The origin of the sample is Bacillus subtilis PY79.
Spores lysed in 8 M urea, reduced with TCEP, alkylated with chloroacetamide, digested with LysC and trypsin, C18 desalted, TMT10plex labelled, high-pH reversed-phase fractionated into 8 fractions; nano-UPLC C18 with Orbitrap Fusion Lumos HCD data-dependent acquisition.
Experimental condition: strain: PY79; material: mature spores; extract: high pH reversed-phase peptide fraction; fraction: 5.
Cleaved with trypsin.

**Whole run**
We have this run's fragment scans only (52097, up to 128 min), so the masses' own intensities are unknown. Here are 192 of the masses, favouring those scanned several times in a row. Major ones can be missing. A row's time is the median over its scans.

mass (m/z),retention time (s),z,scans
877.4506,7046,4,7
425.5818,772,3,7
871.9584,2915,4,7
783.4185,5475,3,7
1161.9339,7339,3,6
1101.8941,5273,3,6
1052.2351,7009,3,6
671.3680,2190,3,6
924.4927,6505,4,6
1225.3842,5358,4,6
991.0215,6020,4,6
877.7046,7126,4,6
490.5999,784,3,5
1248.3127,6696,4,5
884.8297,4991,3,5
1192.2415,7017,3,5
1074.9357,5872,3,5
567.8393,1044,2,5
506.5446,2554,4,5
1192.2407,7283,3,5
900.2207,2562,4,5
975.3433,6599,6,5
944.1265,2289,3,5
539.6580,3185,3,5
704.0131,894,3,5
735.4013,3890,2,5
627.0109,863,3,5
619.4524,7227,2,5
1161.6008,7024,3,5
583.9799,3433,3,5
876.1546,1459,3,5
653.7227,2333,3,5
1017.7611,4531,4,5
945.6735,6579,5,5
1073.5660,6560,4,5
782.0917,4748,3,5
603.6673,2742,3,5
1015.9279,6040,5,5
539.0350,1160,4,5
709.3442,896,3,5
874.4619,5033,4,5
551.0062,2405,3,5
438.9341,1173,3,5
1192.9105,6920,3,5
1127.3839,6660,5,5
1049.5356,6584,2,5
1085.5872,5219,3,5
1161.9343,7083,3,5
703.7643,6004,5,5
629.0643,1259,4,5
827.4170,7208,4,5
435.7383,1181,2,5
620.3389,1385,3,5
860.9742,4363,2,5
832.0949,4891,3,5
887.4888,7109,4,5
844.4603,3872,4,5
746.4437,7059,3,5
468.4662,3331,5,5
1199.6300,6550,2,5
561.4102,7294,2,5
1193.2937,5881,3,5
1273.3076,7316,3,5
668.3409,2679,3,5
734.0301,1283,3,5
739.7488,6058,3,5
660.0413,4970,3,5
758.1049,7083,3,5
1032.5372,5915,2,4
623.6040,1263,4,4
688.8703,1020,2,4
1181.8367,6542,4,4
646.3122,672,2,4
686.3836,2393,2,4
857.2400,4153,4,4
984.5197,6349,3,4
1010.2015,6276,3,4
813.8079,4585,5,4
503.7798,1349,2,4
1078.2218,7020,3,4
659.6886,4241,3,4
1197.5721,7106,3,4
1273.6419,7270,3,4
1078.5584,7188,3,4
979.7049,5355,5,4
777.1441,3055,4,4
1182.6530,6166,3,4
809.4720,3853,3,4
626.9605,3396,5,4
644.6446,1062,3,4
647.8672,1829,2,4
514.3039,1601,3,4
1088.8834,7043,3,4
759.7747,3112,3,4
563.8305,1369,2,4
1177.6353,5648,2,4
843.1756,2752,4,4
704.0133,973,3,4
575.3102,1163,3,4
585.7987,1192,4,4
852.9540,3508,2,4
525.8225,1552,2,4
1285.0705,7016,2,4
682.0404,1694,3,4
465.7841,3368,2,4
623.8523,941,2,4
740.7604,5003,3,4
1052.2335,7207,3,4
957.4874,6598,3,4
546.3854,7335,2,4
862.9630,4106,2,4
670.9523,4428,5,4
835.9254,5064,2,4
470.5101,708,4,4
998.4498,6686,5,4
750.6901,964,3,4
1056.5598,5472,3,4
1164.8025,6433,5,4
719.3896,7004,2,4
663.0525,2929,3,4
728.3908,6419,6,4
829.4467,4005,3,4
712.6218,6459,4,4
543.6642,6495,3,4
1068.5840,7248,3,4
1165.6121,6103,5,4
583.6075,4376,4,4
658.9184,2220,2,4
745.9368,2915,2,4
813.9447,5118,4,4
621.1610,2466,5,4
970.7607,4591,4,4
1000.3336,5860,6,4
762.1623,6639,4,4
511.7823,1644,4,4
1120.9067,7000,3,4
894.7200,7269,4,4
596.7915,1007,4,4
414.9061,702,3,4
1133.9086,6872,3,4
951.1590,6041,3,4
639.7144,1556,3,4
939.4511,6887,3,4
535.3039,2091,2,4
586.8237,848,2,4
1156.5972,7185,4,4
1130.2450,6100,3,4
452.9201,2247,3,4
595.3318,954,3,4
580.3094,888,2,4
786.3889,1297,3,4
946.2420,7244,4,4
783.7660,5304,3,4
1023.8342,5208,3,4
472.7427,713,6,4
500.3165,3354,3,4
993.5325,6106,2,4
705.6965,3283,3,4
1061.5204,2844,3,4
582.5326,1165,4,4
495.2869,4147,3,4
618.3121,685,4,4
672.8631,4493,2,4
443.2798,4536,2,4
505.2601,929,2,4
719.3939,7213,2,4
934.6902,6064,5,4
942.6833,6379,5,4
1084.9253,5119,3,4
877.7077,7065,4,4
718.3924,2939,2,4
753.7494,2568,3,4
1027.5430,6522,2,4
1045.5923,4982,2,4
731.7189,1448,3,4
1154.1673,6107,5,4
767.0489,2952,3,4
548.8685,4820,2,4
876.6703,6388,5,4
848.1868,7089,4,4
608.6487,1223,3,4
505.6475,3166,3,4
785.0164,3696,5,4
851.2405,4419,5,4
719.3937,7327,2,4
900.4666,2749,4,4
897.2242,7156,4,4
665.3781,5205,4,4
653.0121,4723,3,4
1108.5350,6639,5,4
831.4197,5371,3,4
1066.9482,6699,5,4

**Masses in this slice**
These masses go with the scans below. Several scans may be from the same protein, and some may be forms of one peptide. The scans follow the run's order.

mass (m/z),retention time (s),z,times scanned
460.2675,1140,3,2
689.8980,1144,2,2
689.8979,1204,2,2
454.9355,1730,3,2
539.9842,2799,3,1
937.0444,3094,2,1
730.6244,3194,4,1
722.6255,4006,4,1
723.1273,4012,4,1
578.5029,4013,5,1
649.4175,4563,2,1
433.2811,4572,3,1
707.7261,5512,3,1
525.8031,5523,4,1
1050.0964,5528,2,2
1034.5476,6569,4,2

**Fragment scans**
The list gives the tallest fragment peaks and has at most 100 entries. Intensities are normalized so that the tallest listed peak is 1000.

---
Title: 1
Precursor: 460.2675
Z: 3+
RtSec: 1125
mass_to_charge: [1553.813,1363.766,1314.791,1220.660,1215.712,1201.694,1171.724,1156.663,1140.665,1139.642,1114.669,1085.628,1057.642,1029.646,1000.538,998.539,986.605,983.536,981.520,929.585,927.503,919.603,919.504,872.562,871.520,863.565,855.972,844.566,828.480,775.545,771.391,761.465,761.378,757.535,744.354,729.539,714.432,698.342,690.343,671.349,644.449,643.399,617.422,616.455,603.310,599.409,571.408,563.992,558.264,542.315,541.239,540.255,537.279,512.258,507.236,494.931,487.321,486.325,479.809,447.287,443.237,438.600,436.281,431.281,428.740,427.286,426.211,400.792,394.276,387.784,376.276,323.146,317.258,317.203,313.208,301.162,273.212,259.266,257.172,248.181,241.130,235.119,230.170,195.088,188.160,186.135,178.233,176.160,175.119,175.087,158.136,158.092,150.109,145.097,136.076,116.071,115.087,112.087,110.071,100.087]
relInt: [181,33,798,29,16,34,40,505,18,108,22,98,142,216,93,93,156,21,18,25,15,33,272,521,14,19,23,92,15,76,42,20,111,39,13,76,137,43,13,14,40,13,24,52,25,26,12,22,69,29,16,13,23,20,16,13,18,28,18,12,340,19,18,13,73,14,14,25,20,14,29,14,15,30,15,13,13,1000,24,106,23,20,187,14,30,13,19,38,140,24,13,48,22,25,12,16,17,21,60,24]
Matched peaks:
175.119  y(1)
507.236  y(5)
644.449  b(2)
757.535  b(3)
872.562  b(4)
929.585  b(5)
986.605  b(6)
1057.642  b(7)
158.092  y(1)-NH3
443.237  y(5)-CH4SO
558.264  y(6)-CH4SO
671.349  y(7)-CH4SO
616.455  a(2)
729.539  a(3)
844.566  a(4)
1029.646  a(7)
112.087  R-NH3 immonium
230.170  whole tag
Peptide: [+229.1629]-GK[+229.1629]LN[+0.9840]GGAM[+15.9949]R
How sure: almost certain, 99%
Not ruled out: none in contention
Source protein: Glyceraldehyde-3-phosphate dehydrogenase 1 (gapA, P09124)

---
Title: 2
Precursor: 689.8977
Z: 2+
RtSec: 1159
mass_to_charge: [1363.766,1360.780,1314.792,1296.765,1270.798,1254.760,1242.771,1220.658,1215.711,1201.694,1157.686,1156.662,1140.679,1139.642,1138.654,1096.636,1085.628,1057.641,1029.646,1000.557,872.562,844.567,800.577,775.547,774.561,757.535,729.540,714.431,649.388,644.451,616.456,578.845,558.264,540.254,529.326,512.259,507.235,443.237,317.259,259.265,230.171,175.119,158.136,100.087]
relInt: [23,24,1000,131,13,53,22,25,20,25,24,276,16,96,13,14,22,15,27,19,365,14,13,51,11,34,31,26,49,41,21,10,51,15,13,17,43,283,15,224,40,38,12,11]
Same neutral mass as scan 1, in a different charge state. Shared peaks include that scan's b(2), b(3), b(4), b(7), y(1) and y(5).
Matched peaks:
175.119  y(1)
507.235  y(5)
644.451  b(2)
757.535  b(3)
872.562  b(4)
1057.641  b(7)
529.326  b(7)(2+)
443.237  y(5)-CH4SO
558.264  y(6)-CH4SO
1140.679  b(8)-CH4SO
616.456  a(2)
729.540  a(3)
844.567  a(4)
1029.646  a(7)
230.171  whole tag
Peptide: [+229.1629]-GK[+229.1629]LN[+0.9840]GGAM[+15.9949]R
How sure: almost certain, 99%
Not ruled out: none in contention
Source protein: Glyceraldehyde-3-phosphate dehydrogenase 1 (gapA, P09124)

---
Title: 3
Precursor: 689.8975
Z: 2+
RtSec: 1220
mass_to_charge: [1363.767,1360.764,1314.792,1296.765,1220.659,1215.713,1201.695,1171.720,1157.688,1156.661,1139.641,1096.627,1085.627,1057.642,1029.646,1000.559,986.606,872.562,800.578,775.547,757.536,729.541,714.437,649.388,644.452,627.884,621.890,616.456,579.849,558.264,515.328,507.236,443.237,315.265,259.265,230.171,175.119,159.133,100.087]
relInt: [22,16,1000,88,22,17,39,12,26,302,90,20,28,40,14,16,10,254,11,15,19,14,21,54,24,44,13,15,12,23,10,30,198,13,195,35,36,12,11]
The same neutral mass as scan 1, in a different charge state, but 2 min later. Recurring here: that scan's b(2), b(3), b(4), b(6), b(7), y(1) and y(5).
Matched peaks:
175.119  y(1)
507.236  y(5)
644.452  b(2)
757.536  b(3)
872.562  b(4)
986.606  b(6)
1057.642  b(7)
443.237  y(5)-CH4SO
558.264  y(6)-CH4SO
616.456  a(2)
729.541  a(3)
1029.646  a(7)
230.171  whole tag
Peptide: [+229.1629]-GK[+229.1629]LN[+0.9840]GGAM[+15.9949]R
How sure: almost certain, 99%
Not ruled out: none in contention
Source protein: Glyceraldehyde-3-phosphate dehydrogenase 1 (gapA, P09124)

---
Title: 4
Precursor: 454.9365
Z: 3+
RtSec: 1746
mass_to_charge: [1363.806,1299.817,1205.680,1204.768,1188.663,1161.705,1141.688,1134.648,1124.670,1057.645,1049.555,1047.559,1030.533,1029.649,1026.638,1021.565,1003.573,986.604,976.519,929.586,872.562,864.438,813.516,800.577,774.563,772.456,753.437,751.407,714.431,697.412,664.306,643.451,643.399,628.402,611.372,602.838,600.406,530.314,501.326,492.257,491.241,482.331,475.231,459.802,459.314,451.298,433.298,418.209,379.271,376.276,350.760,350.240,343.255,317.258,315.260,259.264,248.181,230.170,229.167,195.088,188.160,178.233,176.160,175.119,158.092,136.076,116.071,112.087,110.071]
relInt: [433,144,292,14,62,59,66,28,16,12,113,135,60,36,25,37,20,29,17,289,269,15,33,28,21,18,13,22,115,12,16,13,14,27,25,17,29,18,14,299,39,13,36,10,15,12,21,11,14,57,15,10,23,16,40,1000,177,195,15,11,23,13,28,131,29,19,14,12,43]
Against scan 3, the neutral mass is about 15.99 Da lighter. Shared peaks include scan 3's b(4), b(6), b(7) and y(1). Moved by the same mass: scan 3's y(5) to 491.241.
Matched peaks:
175.119  y(1)
491.241  y(5)
379.271  b(3)(2+)
872.562  b(4)
929.586  b(5)
986.604  b(6)
1057.645  b(7)
158.092  y(1)-NH3
1029.649  a(7)
112.087  R-NH3 immonium
230.170  whole tag
Peptide: [+229.1629]-GK[+229.1629]LN[+0.9840]GGAMR
How sure: almost certain, 98%
Not ruled out: none in contention
Source protein: Glyceraldehyde-3-phosphate dehydrogenase 1 (gapA, P09124)

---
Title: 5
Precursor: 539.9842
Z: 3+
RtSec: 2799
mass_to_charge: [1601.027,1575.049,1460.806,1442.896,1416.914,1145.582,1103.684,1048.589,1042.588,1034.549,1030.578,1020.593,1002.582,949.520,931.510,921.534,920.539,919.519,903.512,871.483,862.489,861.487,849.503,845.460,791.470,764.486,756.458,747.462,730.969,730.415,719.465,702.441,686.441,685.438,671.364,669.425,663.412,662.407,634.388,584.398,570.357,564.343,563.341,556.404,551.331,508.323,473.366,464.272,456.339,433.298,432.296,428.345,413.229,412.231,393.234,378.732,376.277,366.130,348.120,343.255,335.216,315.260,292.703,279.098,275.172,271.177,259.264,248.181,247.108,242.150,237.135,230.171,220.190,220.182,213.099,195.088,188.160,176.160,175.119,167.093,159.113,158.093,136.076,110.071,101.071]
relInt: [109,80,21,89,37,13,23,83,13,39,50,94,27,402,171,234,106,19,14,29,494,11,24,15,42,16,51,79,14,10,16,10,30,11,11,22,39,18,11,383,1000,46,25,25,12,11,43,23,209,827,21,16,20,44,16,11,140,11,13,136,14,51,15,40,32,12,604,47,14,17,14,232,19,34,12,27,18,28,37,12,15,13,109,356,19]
Matched peaks:
376.277  y(1)
433.298  y(2)
570.357  y(3)
669.425  y(4)
335.216  y(4)(2+)
756.458  y(5)
378.732  y(5)(2+)
871.483  y(6)
1034.549  y(7)
343.255  b(1)
456.339  b(2)
584.398  b(3)
747.462  b(4)
862.489  b(5)
949.520  b(6)
1048.589  b(7)
1145.582  y(8)-NH3
845.460  b(5)-NH3
931.510  b(6)-H2O
1030.578  b(7)-H2O
315.260  a(1)
428.345  a(2)
556.404  a(3)
719.465  a(4)
1020.593  a(7)
167.093  internal HG-CO
195.088  internal HG
237.135  internal VH
242.150  internal LQ
279.098  internal YD
348.120  internal YDS-H2O
366.130  internal YDS
101.071  Q immonium
110.071  H immonium
136.076  Y immonium
230.171  whole tag
Peptide: [+229.1629]-LLQYDSVHGK[+229.1629]
How sure: almost certain, 99%
Not ruled out: none in contention
Source protein: Glyceraldehyde-3-phosphate dehydrogenase 1 (gapA, P09124)

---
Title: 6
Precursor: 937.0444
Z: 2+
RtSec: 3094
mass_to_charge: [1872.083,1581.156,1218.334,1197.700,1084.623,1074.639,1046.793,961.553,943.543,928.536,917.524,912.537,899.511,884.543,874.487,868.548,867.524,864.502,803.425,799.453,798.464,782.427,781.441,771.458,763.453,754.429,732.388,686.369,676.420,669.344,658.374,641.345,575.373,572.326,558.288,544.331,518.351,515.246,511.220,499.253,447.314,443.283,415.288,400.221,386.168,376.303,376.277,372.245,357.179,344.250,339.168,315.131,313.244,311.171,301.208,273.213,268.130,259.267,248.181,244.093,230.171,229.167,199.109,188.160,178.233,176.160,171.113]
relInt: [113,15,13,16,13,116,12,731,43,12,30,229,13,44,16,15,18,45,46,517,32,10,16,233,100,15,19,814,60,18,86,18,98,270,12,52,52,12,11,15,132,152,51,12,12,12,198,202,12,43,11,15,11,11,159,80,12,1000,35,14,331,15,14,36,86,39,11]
Matched peaks:
376.277  y(1)
447.314  y(2)
518.351  y(3)
575.373  y(4)
676.420  y(5)
763.453  y(6)
864.502  y(7)
961.553  y(8)
1074.639  y(9)
301.208  b(1)
372.245  b(2)
443.283  b(3)
572.326  b(4)
686.369  b(5)
799.453  b(6)
912.537  b(7)
943.543  y(8)-H2O
669.344  b(5)-NH3
781.441  b(6)-H2O
782.427  b(6)-NH3
273.213  a(1)
344.250  a(2)
415.288  a(3)
544.331  a(4)
658.374  a(5)
771.458  a(6)
884.543  a(7)
928.536  p-NH3(2+)
171.113  internal PT-CO
199.109  internal PT
244.093  internal EN
315.131  internal AEN
339.168  internal ENI-H2O
357.179  internal ENI
386.168  internal AAEN
515.246  internal PTSTGA
230.171  whole tag
Peptide: [+229.1629]-AAAENIIPTSTGAAK[+229.1629]
How sure: almost certain, 99%
Not ruled out: none in contention
Source protein: Glyceraldehyde-3-phosphate dehydrogenase 1 (gapA, P09124)

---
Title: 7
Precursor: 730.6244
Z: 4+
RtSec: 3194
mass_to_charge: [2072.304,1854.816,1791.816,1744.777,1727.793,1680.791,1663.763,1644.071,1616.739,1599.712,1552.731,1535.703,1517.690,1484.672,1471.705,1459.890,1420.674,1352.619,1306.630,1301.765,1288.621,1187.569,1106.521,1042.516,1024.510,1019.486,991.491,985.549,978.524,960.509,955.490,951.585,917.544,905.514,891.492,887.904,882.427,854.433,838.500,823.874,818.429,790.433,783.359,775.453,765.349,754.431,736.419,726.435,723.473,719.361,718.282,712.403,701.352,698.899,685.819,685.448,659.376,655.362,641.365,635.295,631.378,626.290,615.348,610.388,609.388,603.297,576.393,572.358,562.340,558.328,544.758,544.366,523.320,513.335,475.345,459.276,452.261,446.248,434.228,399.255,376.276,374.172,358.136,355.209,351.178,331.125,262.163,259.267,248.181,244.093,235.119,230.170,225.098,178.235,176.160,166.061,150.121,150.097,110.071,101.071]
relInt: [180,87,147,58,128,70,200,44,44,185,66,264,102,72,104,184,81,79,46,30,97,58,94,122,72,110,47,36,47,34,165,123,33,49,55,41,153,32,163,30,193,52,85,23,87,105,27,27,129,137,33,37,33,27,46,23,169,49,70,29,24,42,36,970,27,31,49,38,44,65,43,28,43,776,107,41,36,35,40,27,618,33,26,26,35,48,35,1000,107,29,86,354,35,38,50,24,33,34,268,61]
Matched peaks:
376.276  y(1)
513.335  y(2)
610.388  y(3)
723.473  y(4)
838.500  y(5)
951.585  y(6)
434.228  b(2)
783.359  b(5)
882.427  b(6)
1019.486  b(7)
1106.521  b(8)
635.295  b(9)(2+)
685.819  b(10)(2+)
1484.672  b(11)
1599.712  b(12)
719.361  b(5)-CH4SO
765.349  b(5)-H2O
818.429  b(6)-CH4SO
955.490  b(7)-CH4SO
1042.516  b(8)-CH4SO
544.758  b(8)-H2O(2+)
626.290  b(9)-H2O(2+)
1306.630  b(10)-CH4SO
1352.619  b(10)-H2O
1420.674  b(11)-CH4SO
1535.703  b(12)-CH4SO
1663.763  b(13)-CH4SO
1791.816  b(14)-CH4SO
854.433  a(6)
991.491  a(7)
331.125  internal TND
358.136  internal NDQ
101.071  Q immonium
110.071  H immonium
230.170  whole tag
Peptide: [+229.1629]-GM[+15.9949]M[+15.9949]TTVHSYTNDQQILDLPHK[+229.1629]
How sure: almost certain, 99%
Not ruled out: none in contention
Source protein: Glyceraldehyde-3-phosphate dehydrogenase 1 (gapA, P09124)

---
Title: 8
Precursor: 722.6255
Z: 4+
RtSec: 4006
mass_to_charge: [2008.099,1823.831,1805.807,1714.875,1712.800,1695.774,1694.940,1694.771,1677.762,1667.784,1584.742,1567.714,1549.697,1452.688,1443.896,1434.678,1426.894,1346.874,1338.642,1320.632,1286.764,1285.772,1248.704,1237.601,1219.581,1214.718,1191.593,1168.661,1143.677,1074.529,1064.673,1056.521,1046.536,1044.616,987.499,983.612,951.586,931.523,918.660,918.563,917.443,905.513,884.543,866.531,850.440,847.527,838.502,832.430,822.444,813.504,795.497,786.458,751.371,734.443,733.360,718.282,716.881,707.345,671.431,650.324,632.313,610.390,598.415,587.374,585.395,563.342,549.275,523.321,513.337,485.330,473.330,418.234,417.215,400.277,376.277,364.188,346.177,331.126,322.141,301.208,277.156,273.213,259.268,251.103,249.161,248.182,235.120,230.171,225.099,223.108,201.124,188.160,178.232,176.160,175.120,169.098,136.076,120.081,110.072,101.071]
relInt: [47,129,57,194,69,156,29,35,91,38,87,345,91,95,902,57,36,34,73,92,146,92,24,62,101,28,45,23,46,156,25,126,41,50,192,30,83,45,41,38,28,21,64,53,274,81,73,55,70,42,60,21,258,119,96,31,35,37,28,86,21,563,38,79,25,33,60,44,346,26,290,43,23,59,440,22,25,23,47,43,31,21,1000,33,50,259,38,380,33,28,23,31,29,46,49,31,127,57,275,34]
Against scan 7, this peptide measures about 32.00 Da lighter. The peaks in common include that scan's y(1), y(2), y(3), y(5) and y(6). Moved by the same mass: that scan's b(5) to 751.371, b(6) to 850.440, b(7) to 987.499, b(8) to 1074.529, b(11) to 1452.688.
Matched peaks:
376.277  y(1)
513.337  y(2)
610.390  y(3)
838.502  y(5)
951.586  y(6)
1064.673  y(7)
418.234  b(2)
549.275  b(3)
650.324  b(4)
751.371  b(5)
850.440  b(6)
987.499  b(7)
1074.529  b(8)
1237.601  b(9)
1338.642  b(10)
1452.688  b(11)
1567.714  b(12)
1695.774  b(13)
1823.831  b(14)
632.313  b(4)-H2O
733.360  b(5)-H2O
832.430  b(6)-H2O
1056.521  b(8)-H2O
1219.581  b(9)-H2O
1320.632  b(10)-H2O
1434.678  b(11)-H2O
1549.697  b(12)-H2O
1677.762  b(13)-H2O
1805.807  b(14)-H2O
822.444  a(6)
1046.536  a(8)
1667.784  a(13)
201.124  internal TV
223.108  internal SY-CO
225.099  internal HS
235.120  internal PH
251.103  internal SY
331.126  internal TND
101.071  Q immonium
110.072  H immonium
136.076  Y immonium
230.171  whole tag
Peptide: [+229.1629]-GMMTTVHSYTNDQQILDLPHK[+229.1629]
How sure: almost certain, 99%
Not ruled out: none in contention
Source protein: Glyceraldehyde-3-phosphate dehydrogenase 1 (gapA, P09124)

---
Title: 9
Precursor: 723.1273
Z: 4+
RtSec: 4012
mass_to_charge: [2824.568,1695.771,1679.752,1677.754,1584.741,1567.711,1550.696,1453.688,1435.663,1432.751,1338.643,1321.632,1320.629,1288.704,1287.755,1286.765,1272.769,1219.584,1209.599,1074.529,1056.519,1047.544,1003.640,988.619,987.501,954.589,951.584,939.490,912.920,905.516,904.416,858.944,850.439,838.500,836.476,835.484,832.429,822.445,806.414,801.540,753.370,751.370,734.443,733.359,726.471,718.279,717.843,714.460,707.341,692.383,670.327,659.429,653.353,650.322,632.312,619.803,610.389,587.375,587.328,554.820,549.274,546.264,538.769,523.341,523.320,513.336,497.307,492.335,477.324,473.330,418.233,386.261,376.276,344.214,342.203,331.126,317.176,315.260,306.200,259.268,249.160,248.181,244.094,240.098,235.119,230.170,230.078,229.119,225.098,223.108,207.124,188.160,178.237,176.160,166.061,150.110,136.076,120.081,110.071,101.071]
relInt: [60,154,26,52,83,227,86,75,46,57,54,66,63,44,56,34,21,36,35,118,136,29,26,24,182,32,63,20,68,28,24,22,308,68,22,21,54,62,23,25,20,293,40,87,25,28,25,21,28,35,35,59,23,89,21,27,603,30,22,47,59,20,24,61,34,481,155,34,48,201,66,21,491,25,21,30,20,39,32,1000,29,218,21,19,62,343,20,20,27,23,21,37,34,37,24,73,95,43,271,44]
Matched peaks:
376.276  y(1)
513.336  y(2)
610.389  y(3)
838.500  y(5)
951.584  y(6)
418.233  b(2)
549.274  b(3)
650.322  b(4)
751.370  b(5)
850.439  b(6)
987.501  b(7)
1074.529  b(8)
1338.643  b(10)
1567.711  b(12)
1695.771  b(13)
632.312  b(4)-H2O
733.359  b(5)-H2O
832.429  b(6)-H2O
1056.519  b(8)-H2O
1219.584  b(9)-H2O
1320.629  b(10)-H2O
1435.663  b(11)-NH3
717.843  b(11)-H2O(2+)
1550.696  b(12)-NH3
1677.754  b(13)-H2O
822.445  a(6)
207.124  internal PH-CO
225.098  internal HS
229.119  internal LD
230.078  internal ND
235.119  internal PH
244.094  internal DQ
331.126  internal TND
342.203  internal ILD
101.071  Q immonium
110.071  H immonium
136.076  Y immonium
230.170  whole tag
1321.632  b(10)-H2O M+1
Peptide: [+229.1629]-GMMTTVHSYTNDQQILDLPHK[+229.1629] isolated at M+2
How sure: highly likely, 90%
Not ruled out: none in contention
Source protein: Glyceraldehyde-3-phosphate dehydrogenase 1 (gapA, P09124)

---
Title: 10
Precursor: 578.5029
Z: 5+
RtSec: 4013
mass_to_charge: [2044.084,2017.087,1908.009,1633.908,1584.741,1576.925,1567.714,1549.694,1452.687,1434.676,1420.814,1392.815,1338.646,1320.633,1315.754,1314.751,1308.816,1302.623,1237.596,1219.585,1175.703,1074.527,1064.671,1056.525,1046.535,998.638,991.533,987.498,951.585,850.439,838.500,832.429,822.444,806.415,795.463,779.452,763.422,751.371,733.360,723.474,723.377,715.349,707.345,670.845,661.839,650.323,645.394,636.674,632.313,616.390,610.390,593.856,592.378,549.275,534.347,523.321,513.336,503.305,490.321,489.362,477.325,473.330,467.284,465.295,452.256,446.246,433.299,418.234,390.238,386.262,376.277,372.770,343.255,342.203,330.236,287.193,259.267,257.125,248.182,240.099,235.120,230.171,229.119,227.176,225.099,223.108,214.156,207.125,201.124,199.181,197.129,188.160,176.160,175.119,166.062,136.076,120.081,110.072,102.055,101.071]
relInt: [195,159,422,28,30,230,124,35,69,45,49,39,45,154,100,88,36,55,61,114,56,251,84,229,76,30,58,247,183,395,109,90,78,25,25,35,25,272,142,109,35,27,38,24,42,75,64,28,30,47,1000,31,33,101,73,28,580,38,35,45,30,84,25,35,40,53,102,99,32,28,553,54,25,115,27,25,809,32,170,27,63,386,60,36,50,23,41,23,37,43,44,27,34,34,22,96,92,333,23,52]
Matched peaks:
376.277  y(1)
513.336  y(2)
610.390  y(3)
723.474  y(4)
838.500  y(5)
951.585  y(6)
1064.671  y(7)
287.193  b(1)
418.234  b(2)
549.275  b(3)
650.323  b(4)
751.371  b(5)
850.439  b(6)
987.498  b(7)
1074.527  b(8)
1237.596  b(9)
1338.646  b(10)
1452.687  b(11)
1567.714  b(12)
592.378  y(3)-H2O
1175.703  y(8)-NH3
632.313  b(4)-H2O
733.360  b(5)-H2O
832.429  b(6)-H2O
1056.525  b(8)-H2O
1219.585  b(9)-H2O
1320.633  b(10)-H2O
1434.676  b(11)-H2O
1549.694  b(12)-H2O
390.238  a(2)
723.377  a(5)
822.444  a(6)
1046.535  a(8)
199.181  internal IL-CO
201.124  internal TV
207.125  internal PH-CO
225.099  internal HS
227.176  internal IL
229.119  internal LD
235.120  internal PH
257.125  internal QQ
342.203  internal ILD
101.071  Q immonium
110.072  H immonium
136.076  Y immonium
230.171  whole tag
Peptide: [+229.1629]-GMMTTVHSYTNDQQILDLPHK[+229.1629] isolated at M+1
How sure: almost certain, 98%
Not ruled out: none in contention
Source protein: Glyceraldehyde-3-phosphate dehydrogenase 1 (gapA, P09124)

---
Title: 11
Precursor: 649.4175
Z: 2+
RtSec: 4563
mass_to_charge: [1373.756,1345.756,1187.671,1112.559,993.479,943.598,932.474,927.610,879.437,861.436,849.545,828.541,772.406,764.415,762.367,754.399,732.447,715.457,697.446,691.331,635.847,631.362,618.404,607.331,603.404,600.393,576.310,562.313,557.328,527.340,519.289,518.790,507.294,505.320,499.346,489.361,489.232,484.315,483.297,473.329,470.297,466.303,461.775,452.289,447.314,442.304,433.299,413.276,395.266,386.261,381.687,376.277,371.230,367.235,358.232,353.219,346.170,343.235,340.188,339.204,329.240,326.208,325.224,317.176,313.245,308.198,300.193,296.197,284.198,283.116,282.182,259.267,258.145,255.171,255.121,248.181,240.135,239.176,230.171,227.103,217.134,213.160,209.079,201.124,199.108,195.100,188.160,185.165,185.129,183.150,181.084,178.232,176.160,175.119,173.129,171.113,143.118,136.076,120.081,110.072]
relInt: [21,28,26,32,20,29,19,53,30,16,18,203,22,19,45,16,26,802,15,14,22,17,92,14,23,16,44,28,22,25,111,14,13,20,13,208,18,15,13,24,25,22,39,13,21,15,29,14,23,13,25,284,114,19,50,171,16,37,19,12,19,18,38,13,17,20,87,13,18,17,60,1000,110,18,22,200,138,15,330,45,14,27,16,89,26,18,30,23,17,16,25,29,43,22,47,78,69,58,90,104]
Matched peaks:
376.277  y(1)
489.361  y(2)
618.404  y(3)
715.457  y(4)
828.541  y(5)
927.610  y(6)
171.113  b(2)
258.145  b(3)
371.230  b(4)
470.297  b(5)
600.393  y(3)-H2O
697.446  y(4)-H2O
240.135  b(3)-H2O
353.219  b(4)-H2O
452.289  b(5)-H2O
143.118  a(2)
343.235  a(4)
442.304  a(5)
282.182  internal VSL-H2O
300.193  internal VSL
340.188  internal LPE
413.276  internal SLVL
230.171  whole tag
Peptide: AVSLVLPELK[+229.1629]
How sure: almost certain, 99%
Not ruled out: none in contention
Source protein: Glyceraldehyde-3-phosphate dehydrogenase 1 (gapA, P09124)

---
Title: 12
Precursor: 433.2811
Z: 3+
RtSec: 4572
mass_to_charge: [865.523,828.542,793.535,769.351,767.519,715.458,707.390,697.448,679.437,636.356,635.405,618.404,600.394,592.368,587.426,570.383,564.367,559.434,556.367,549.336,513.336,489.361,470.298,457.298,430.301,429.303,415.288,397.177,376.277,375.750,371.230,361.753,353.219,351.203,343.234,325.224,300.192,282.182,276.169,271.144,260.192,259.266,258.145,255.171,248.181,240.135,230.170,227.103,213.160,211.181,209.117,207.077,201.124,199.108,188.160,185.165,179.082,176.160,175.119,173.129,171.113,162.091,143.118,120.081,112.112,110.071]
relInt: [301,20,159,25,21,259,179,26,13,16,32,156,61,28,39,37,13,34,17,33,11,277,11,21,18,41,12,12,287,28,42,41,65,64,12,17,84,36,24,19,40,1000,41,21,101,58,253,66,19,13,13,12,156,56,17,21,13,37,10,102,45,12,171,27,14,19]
The same neutral mass as scan 11, at another charge and at about the same time. Recurring here: scan 11's b(3), b(4), b(5), y(1), y(2), y(3), y(4) and y(5).
Matched peaks:
376.277  y(1)
489.361  y(2)
618.404  y(3)
715.458  y(4)
828.542  y(5)
564.367  y(8)(2+)
171.113  b(2)
258.145  b(3)
371.230  b(4)
470.298  b(5)
600.394  y(3)-H2O
697.448  y(4)-H2O
240.135  b(3)-H2O
353.219  b(4)-H2O
143.118  a(2)
343.234  a(4)
282.182  internal VSL-H2O
300.192  internal VSL
230.170  whole tag
Peptide: AVSLVLPELK[+229.1629]
How sure: almost certain, 99%
Not ruled out: none in contention
Source protein: Glyceraldehyde-3-phosphate dehydrogenase 1 (gapA, P09124)

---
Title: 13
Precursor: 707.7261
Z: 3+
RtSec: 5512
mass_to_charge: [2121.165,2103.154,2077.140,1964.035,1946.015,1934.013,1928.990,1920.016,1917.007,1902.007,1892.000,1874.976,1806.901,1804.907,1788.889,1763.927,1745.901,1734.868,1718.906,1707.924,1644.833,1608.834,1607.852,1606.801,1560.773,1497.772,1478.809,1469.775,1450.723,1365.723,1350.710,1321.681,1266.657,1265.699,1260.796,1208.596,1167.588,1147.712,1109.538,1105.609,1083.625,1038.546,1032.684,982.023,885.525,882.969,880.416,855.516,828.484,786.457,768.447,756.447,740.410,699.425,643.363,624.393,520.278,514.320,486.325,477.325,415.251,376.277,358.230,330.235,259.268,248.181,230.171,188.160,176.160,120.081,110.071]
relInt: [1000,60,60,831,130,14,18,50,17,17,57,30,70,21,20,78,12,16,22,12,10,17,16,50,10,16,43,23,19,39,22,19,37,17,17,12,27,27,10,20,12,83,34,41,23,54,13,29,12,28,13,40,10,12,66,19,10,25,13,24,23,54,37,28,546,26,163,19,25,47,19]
Matched peaks:
376.277  y(1)
477.325  y(2)
624.393  y(3)
828.484  y(5)
1167.588  y(8)
1266.657  y(9)
1365.723  y(10)
1478.809  y(11)
1607.852  y(12)
358.230  b(1)
415.251  b(2)
514.320  b(3)
643.363  b(4)
756.447  b(5)
855.516  b(6)
1105.609  b(8)
1350.710  b(11)
1497.772  b(12)
1644.833  b(13)
1745.901  b(14)
330.235  a(1)
486.325  a(3)
1469.775  a(12)
2121.165  p
120.081  F immonium
230.171  whole tag
Peptide: [+229.1629]-QGVEIVVESTGFFTK[+229.1629] + a sodium ion in place of a proton (+21.982 Da) (site open)
How sure: highly likely, 90%
Not ruled out: none in contention
Source protein: Glyceraldehyde-3-phosphate dehydrogenase 1 (gapA, P09124)

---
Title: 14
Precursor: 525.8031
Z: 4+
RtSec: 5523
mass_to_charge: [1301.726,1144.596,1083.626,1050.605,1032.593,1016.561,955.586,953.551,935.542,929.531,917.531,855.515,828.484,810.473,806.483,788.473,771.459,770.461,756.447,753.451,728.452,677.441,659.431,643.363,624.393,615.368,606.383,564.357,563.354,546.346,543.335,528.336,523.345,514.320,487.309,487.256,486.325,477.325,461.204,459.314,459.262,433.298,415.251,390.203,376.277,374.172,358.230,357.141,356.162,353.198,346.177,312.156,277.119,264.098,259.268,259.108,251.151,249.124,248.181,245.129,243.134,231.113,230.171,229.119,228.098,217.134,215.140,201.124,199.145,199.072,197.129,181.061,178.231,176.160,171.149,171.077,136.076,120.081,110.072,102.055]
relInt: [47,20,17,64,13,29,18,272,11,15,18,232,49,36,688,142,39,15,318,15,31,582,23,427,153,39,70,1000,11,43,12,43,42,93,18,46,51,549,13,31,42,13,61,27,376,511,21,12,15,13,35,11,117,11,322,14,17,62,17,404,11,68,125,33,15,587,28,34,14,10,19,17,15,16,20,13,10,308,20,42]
Matched peaks:
376.277  y(1)
477.325  y(2)
624.393  y(3)
771.459  y(4)
828.484  y(5)
929.531  y(6)
1016.561  y(7)
358.230  b(1)
415.251  b(2)
514.320  b(3)
643.363  b(4)
756.447  b(5)
855.515  b(6)
1083.626  b(8)
459.314  y(2)-H2O
606.383  y(3)-H2O
753.451  y(4)-H2O
810.473  y(5)-H2O
486.325  a(3)
615.368  a(4)
728.452  a(5)
102.055  E immonium
120.081  F immonium
230.171  whole tag
Peptide: [+229.1629]-QGVEIVVESTGFFTK[+229.1629] isolated at M+1
How sure: almost certain, 99%
Not ruled out: none in contention
Source protein: Glyceraldehyde-3-phosphate dehydrogenase 1 (gapA, P09124)

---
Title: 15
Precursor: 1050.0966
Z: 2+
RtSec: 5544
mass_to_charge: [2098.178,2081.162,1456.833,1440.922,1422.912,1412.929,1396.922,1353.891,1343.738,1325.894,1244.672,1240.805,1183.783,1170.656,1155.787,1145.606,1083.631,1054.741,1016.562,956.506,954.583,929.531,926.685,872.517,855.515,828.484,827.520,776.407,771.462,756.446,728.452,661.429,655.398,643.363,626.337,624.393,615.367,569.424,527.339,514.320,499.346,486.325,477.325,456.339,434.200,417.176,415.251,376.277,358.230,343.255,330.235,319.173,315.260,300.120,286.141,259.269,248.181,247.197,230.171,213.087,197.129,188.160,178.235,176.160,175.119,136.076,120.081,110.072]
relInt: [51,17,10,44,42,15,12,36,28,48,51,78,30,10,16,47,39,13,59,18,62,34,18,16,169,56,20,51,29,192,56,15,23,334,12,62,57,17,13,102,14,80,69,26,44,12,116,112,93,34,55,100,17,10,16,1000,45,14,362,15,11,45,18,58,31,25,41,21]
Against scan 13, this peptide measures about 21.98 Da lighter. Recurring here: that scan's b(3), b(4), b(5), b(6), y(1), y(2), y(3) and y(5). Moved by the same mass: that scan's b(8) to 1083.631, y(8) to 1145.606, y(9) to 1244.672, y(10) to 1343.738, y(11) to 1456.833.
Matched peaks:
376.277  y(1)
477.325  y(2)
624.393  y(3)
771.462  y(4)
828.484  y(5)
929.531  y(6)
1016.562  y(7)
1145.606  y(8)
1244.672  y(9)
1343.738  y(10)
1456.833  y(11)
358.230  b(1)
415.251  b(2)
514.320  b(3)
643.363  b(4)
756.446  b(5)
855.515  b(6)
954.583  b(7)
1083.631  b(8)
1170.656  b(9)
626.337  b(4)-NH3
330.235  a(1)
486.325  a(3)
615.367  a(4)
728.452  a(5)
827.520  a(6)
286.141  internal GVE
120.081  F immonium
230.171  whole tag
Peptide: [+229.1629]-QGVEIVVESTGFFTK[+229.1629]
How sure: almost certain, 99%
Not ruled out: none in contention
Source protein: Glyceraldehyde-3-phosphate dehydrogenase 1 (gapA, P09124)

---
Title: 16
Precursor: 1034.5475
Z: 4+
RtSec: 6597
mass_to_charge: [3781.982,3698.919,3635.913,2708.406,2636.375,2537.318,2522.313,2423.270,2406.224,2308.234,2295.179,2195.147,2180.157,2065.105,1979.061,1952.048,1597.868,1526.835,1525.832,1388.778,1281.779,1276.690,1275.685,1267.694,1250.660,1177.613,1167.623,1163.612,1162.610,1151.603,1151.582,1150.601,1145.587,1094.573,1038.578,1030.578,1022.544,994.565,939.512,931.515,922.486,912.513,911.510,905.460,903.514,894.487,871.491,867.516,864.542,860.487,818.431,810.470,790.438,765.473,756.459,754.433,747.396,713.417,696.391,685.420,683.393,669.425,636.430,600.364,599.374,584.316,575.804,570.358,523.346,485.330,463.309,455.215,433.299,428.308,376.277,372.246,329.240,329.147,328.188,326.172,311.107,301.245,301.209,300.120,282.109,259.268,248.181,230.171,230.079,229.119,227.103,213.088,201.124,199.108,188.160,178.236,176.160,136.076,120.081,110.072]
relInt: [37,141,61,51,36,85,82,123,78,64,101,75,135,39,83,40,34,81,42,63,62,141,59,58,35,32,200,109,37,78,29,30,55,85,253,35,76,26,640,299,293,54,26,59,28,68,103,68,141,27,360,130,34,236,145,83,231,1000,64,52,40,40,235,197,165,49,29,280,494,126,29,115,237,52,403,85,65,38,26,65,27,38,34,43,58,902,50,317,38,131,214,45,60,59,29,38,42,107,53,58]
Compared with scan 5, the neutral mass is about 2517.23 Da heavier. Shared peaks include that scan's y(1), y(2), y(3), y(4), y(5) and y(6).
Matched peaks:
376.277  y(1)
433.299  y(2)
570.358  y(3)
669.425  y(4)
756.459  y(5)
871.491  y(6)
1162.610  y(8)
1275.685  y(9)
1388.778  y(10)
1525.832  y(11)
301.209  b(1)
372.246  b(2)
485.330  b(3)
599.374  b(4)
713.417  b(5)
810.470  b(6)
939.512  b(7)
1038.578  b(8)
1167.623  b(9)
1979.061  b(17)
1145.587  y(8)-NH3
1177.613  y(19)-NH3(2+)
696.391  b(5)-NH3
922.486  b(7)-NH3
1150.601  b(9)-NH3
685.420  a(5)
199.108  internal PE-CO
201.124  internal EV-CO
227.103  internal PE
229.119  internal EV
230.079  internal ND
326.172  internal PEV
328.188  internal VEV
329.147  internal VND
455.215  internal PEVE
110.072  H immonium
136.076  Y immonium
230.171  whole tag
Peptide: [+229.1629]-AALNNPEVEVVAVNDLTDANM[+15.9949]LAHLLQYDSVHGK[+229.1629]
How sure: almost certain, 99%
Not ruled out: none in contention
Source protein: Glyceraldehyde-3-phosphate dehydrogenase 1 (gapA, P09124)
Probable co-eluting peptide: [+229.1629]-VVGDM[+15.9949]ALYM[+15.9949]VQNNLTEK[+229.1629]DVYEK[+229.1629]GESLDFPDSVVELFK[+229.1629], charge 5, m/z 1034.94; its peaks: b(2) 428.308, y(2) 523.346, y(3) 636.430, b(5) 747.396, y(4) 765.473, b(6) 818.431, y(5) 864.542, b(7) 931.515, b(8) 1094.573

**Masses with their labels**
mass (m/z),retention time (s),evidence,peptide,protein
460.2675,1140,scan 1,[+229.1629]-GK[+229.1629]LN[+0.9840]GGAM[+15.9949]R,gapA
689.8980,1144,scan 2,[+229.1629]-GK[+229.1629]LN[+0.9840]GGAM[+15.9949]R,gapA
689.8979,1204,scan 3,[+229.1629]-GK[+229.1629]LN[+0.9840]GGAM[+15.9949]R,gapA
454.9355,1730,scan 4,[+229.1629]-GK[+229.1629]LN[+0.9840]GGAMR,gapA
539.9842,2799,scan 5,[+229.1629]-LLQYDSVHGK[+229.1629],gapA
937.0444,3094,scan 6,[+229.1629]-AAAENIIPTSTGAAK[+229.1629],gapA
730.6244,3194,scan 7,[+229.1629]-GM[+15.9949]M[+15.9949]TTVHSYTNDQQILDLPHK[+229.1629],gapA
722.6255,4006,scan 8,[+229.1629]-GMMTTVHSYTNDQQILDLPHK[+229.1629],gapA
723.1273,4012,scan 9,[+229.1629]-GMMTTVHSYTNDQQILDLPHK[+229.1629] isolated at M+2,gapA
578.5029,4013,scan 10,[+229.1629]-GMMTTVHSYTNDQQILDLPHK[+229.1629] isolated at M+1,gapA
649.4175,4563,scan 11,AVSLVLPELK[+229.1629],gapA
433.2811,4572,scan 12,AVSLVLPELK[+229.1629],gapA
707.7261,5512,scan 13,"[+229.1629]-QGVEIVVESTGFFTK[+229.1629], carrying a sodium ion in place of a proton (+21.982 Da) at an undetermined site",gapA
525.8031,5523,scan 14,[+229.1629]-QGVEIVVESTGFFTK[+229.1629] isolated at M+1,gapA
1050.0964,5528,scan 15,[+229.1629]-QGVEIVVESTGFFTK[+229.1629],gapA
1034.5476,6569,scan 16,[+229.1629]-AALNNPEVEVVAVNDLTDANM[+15.9949]LAHLLQYDSVHGK[+229.1629],gapA

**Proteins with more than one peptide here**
- Scans 1, 2, 3, 4, 5, 6, 7, 8, 9, 10, 11, 12, 13, 14, 15 and 16: 7 peptides of Glyceraldehyde-3-phosphate dehydrogenase 1 (gapA, P09124). These scans cover residues 20-53, 88-102, 173-193 and 200-233 of its 335 residues.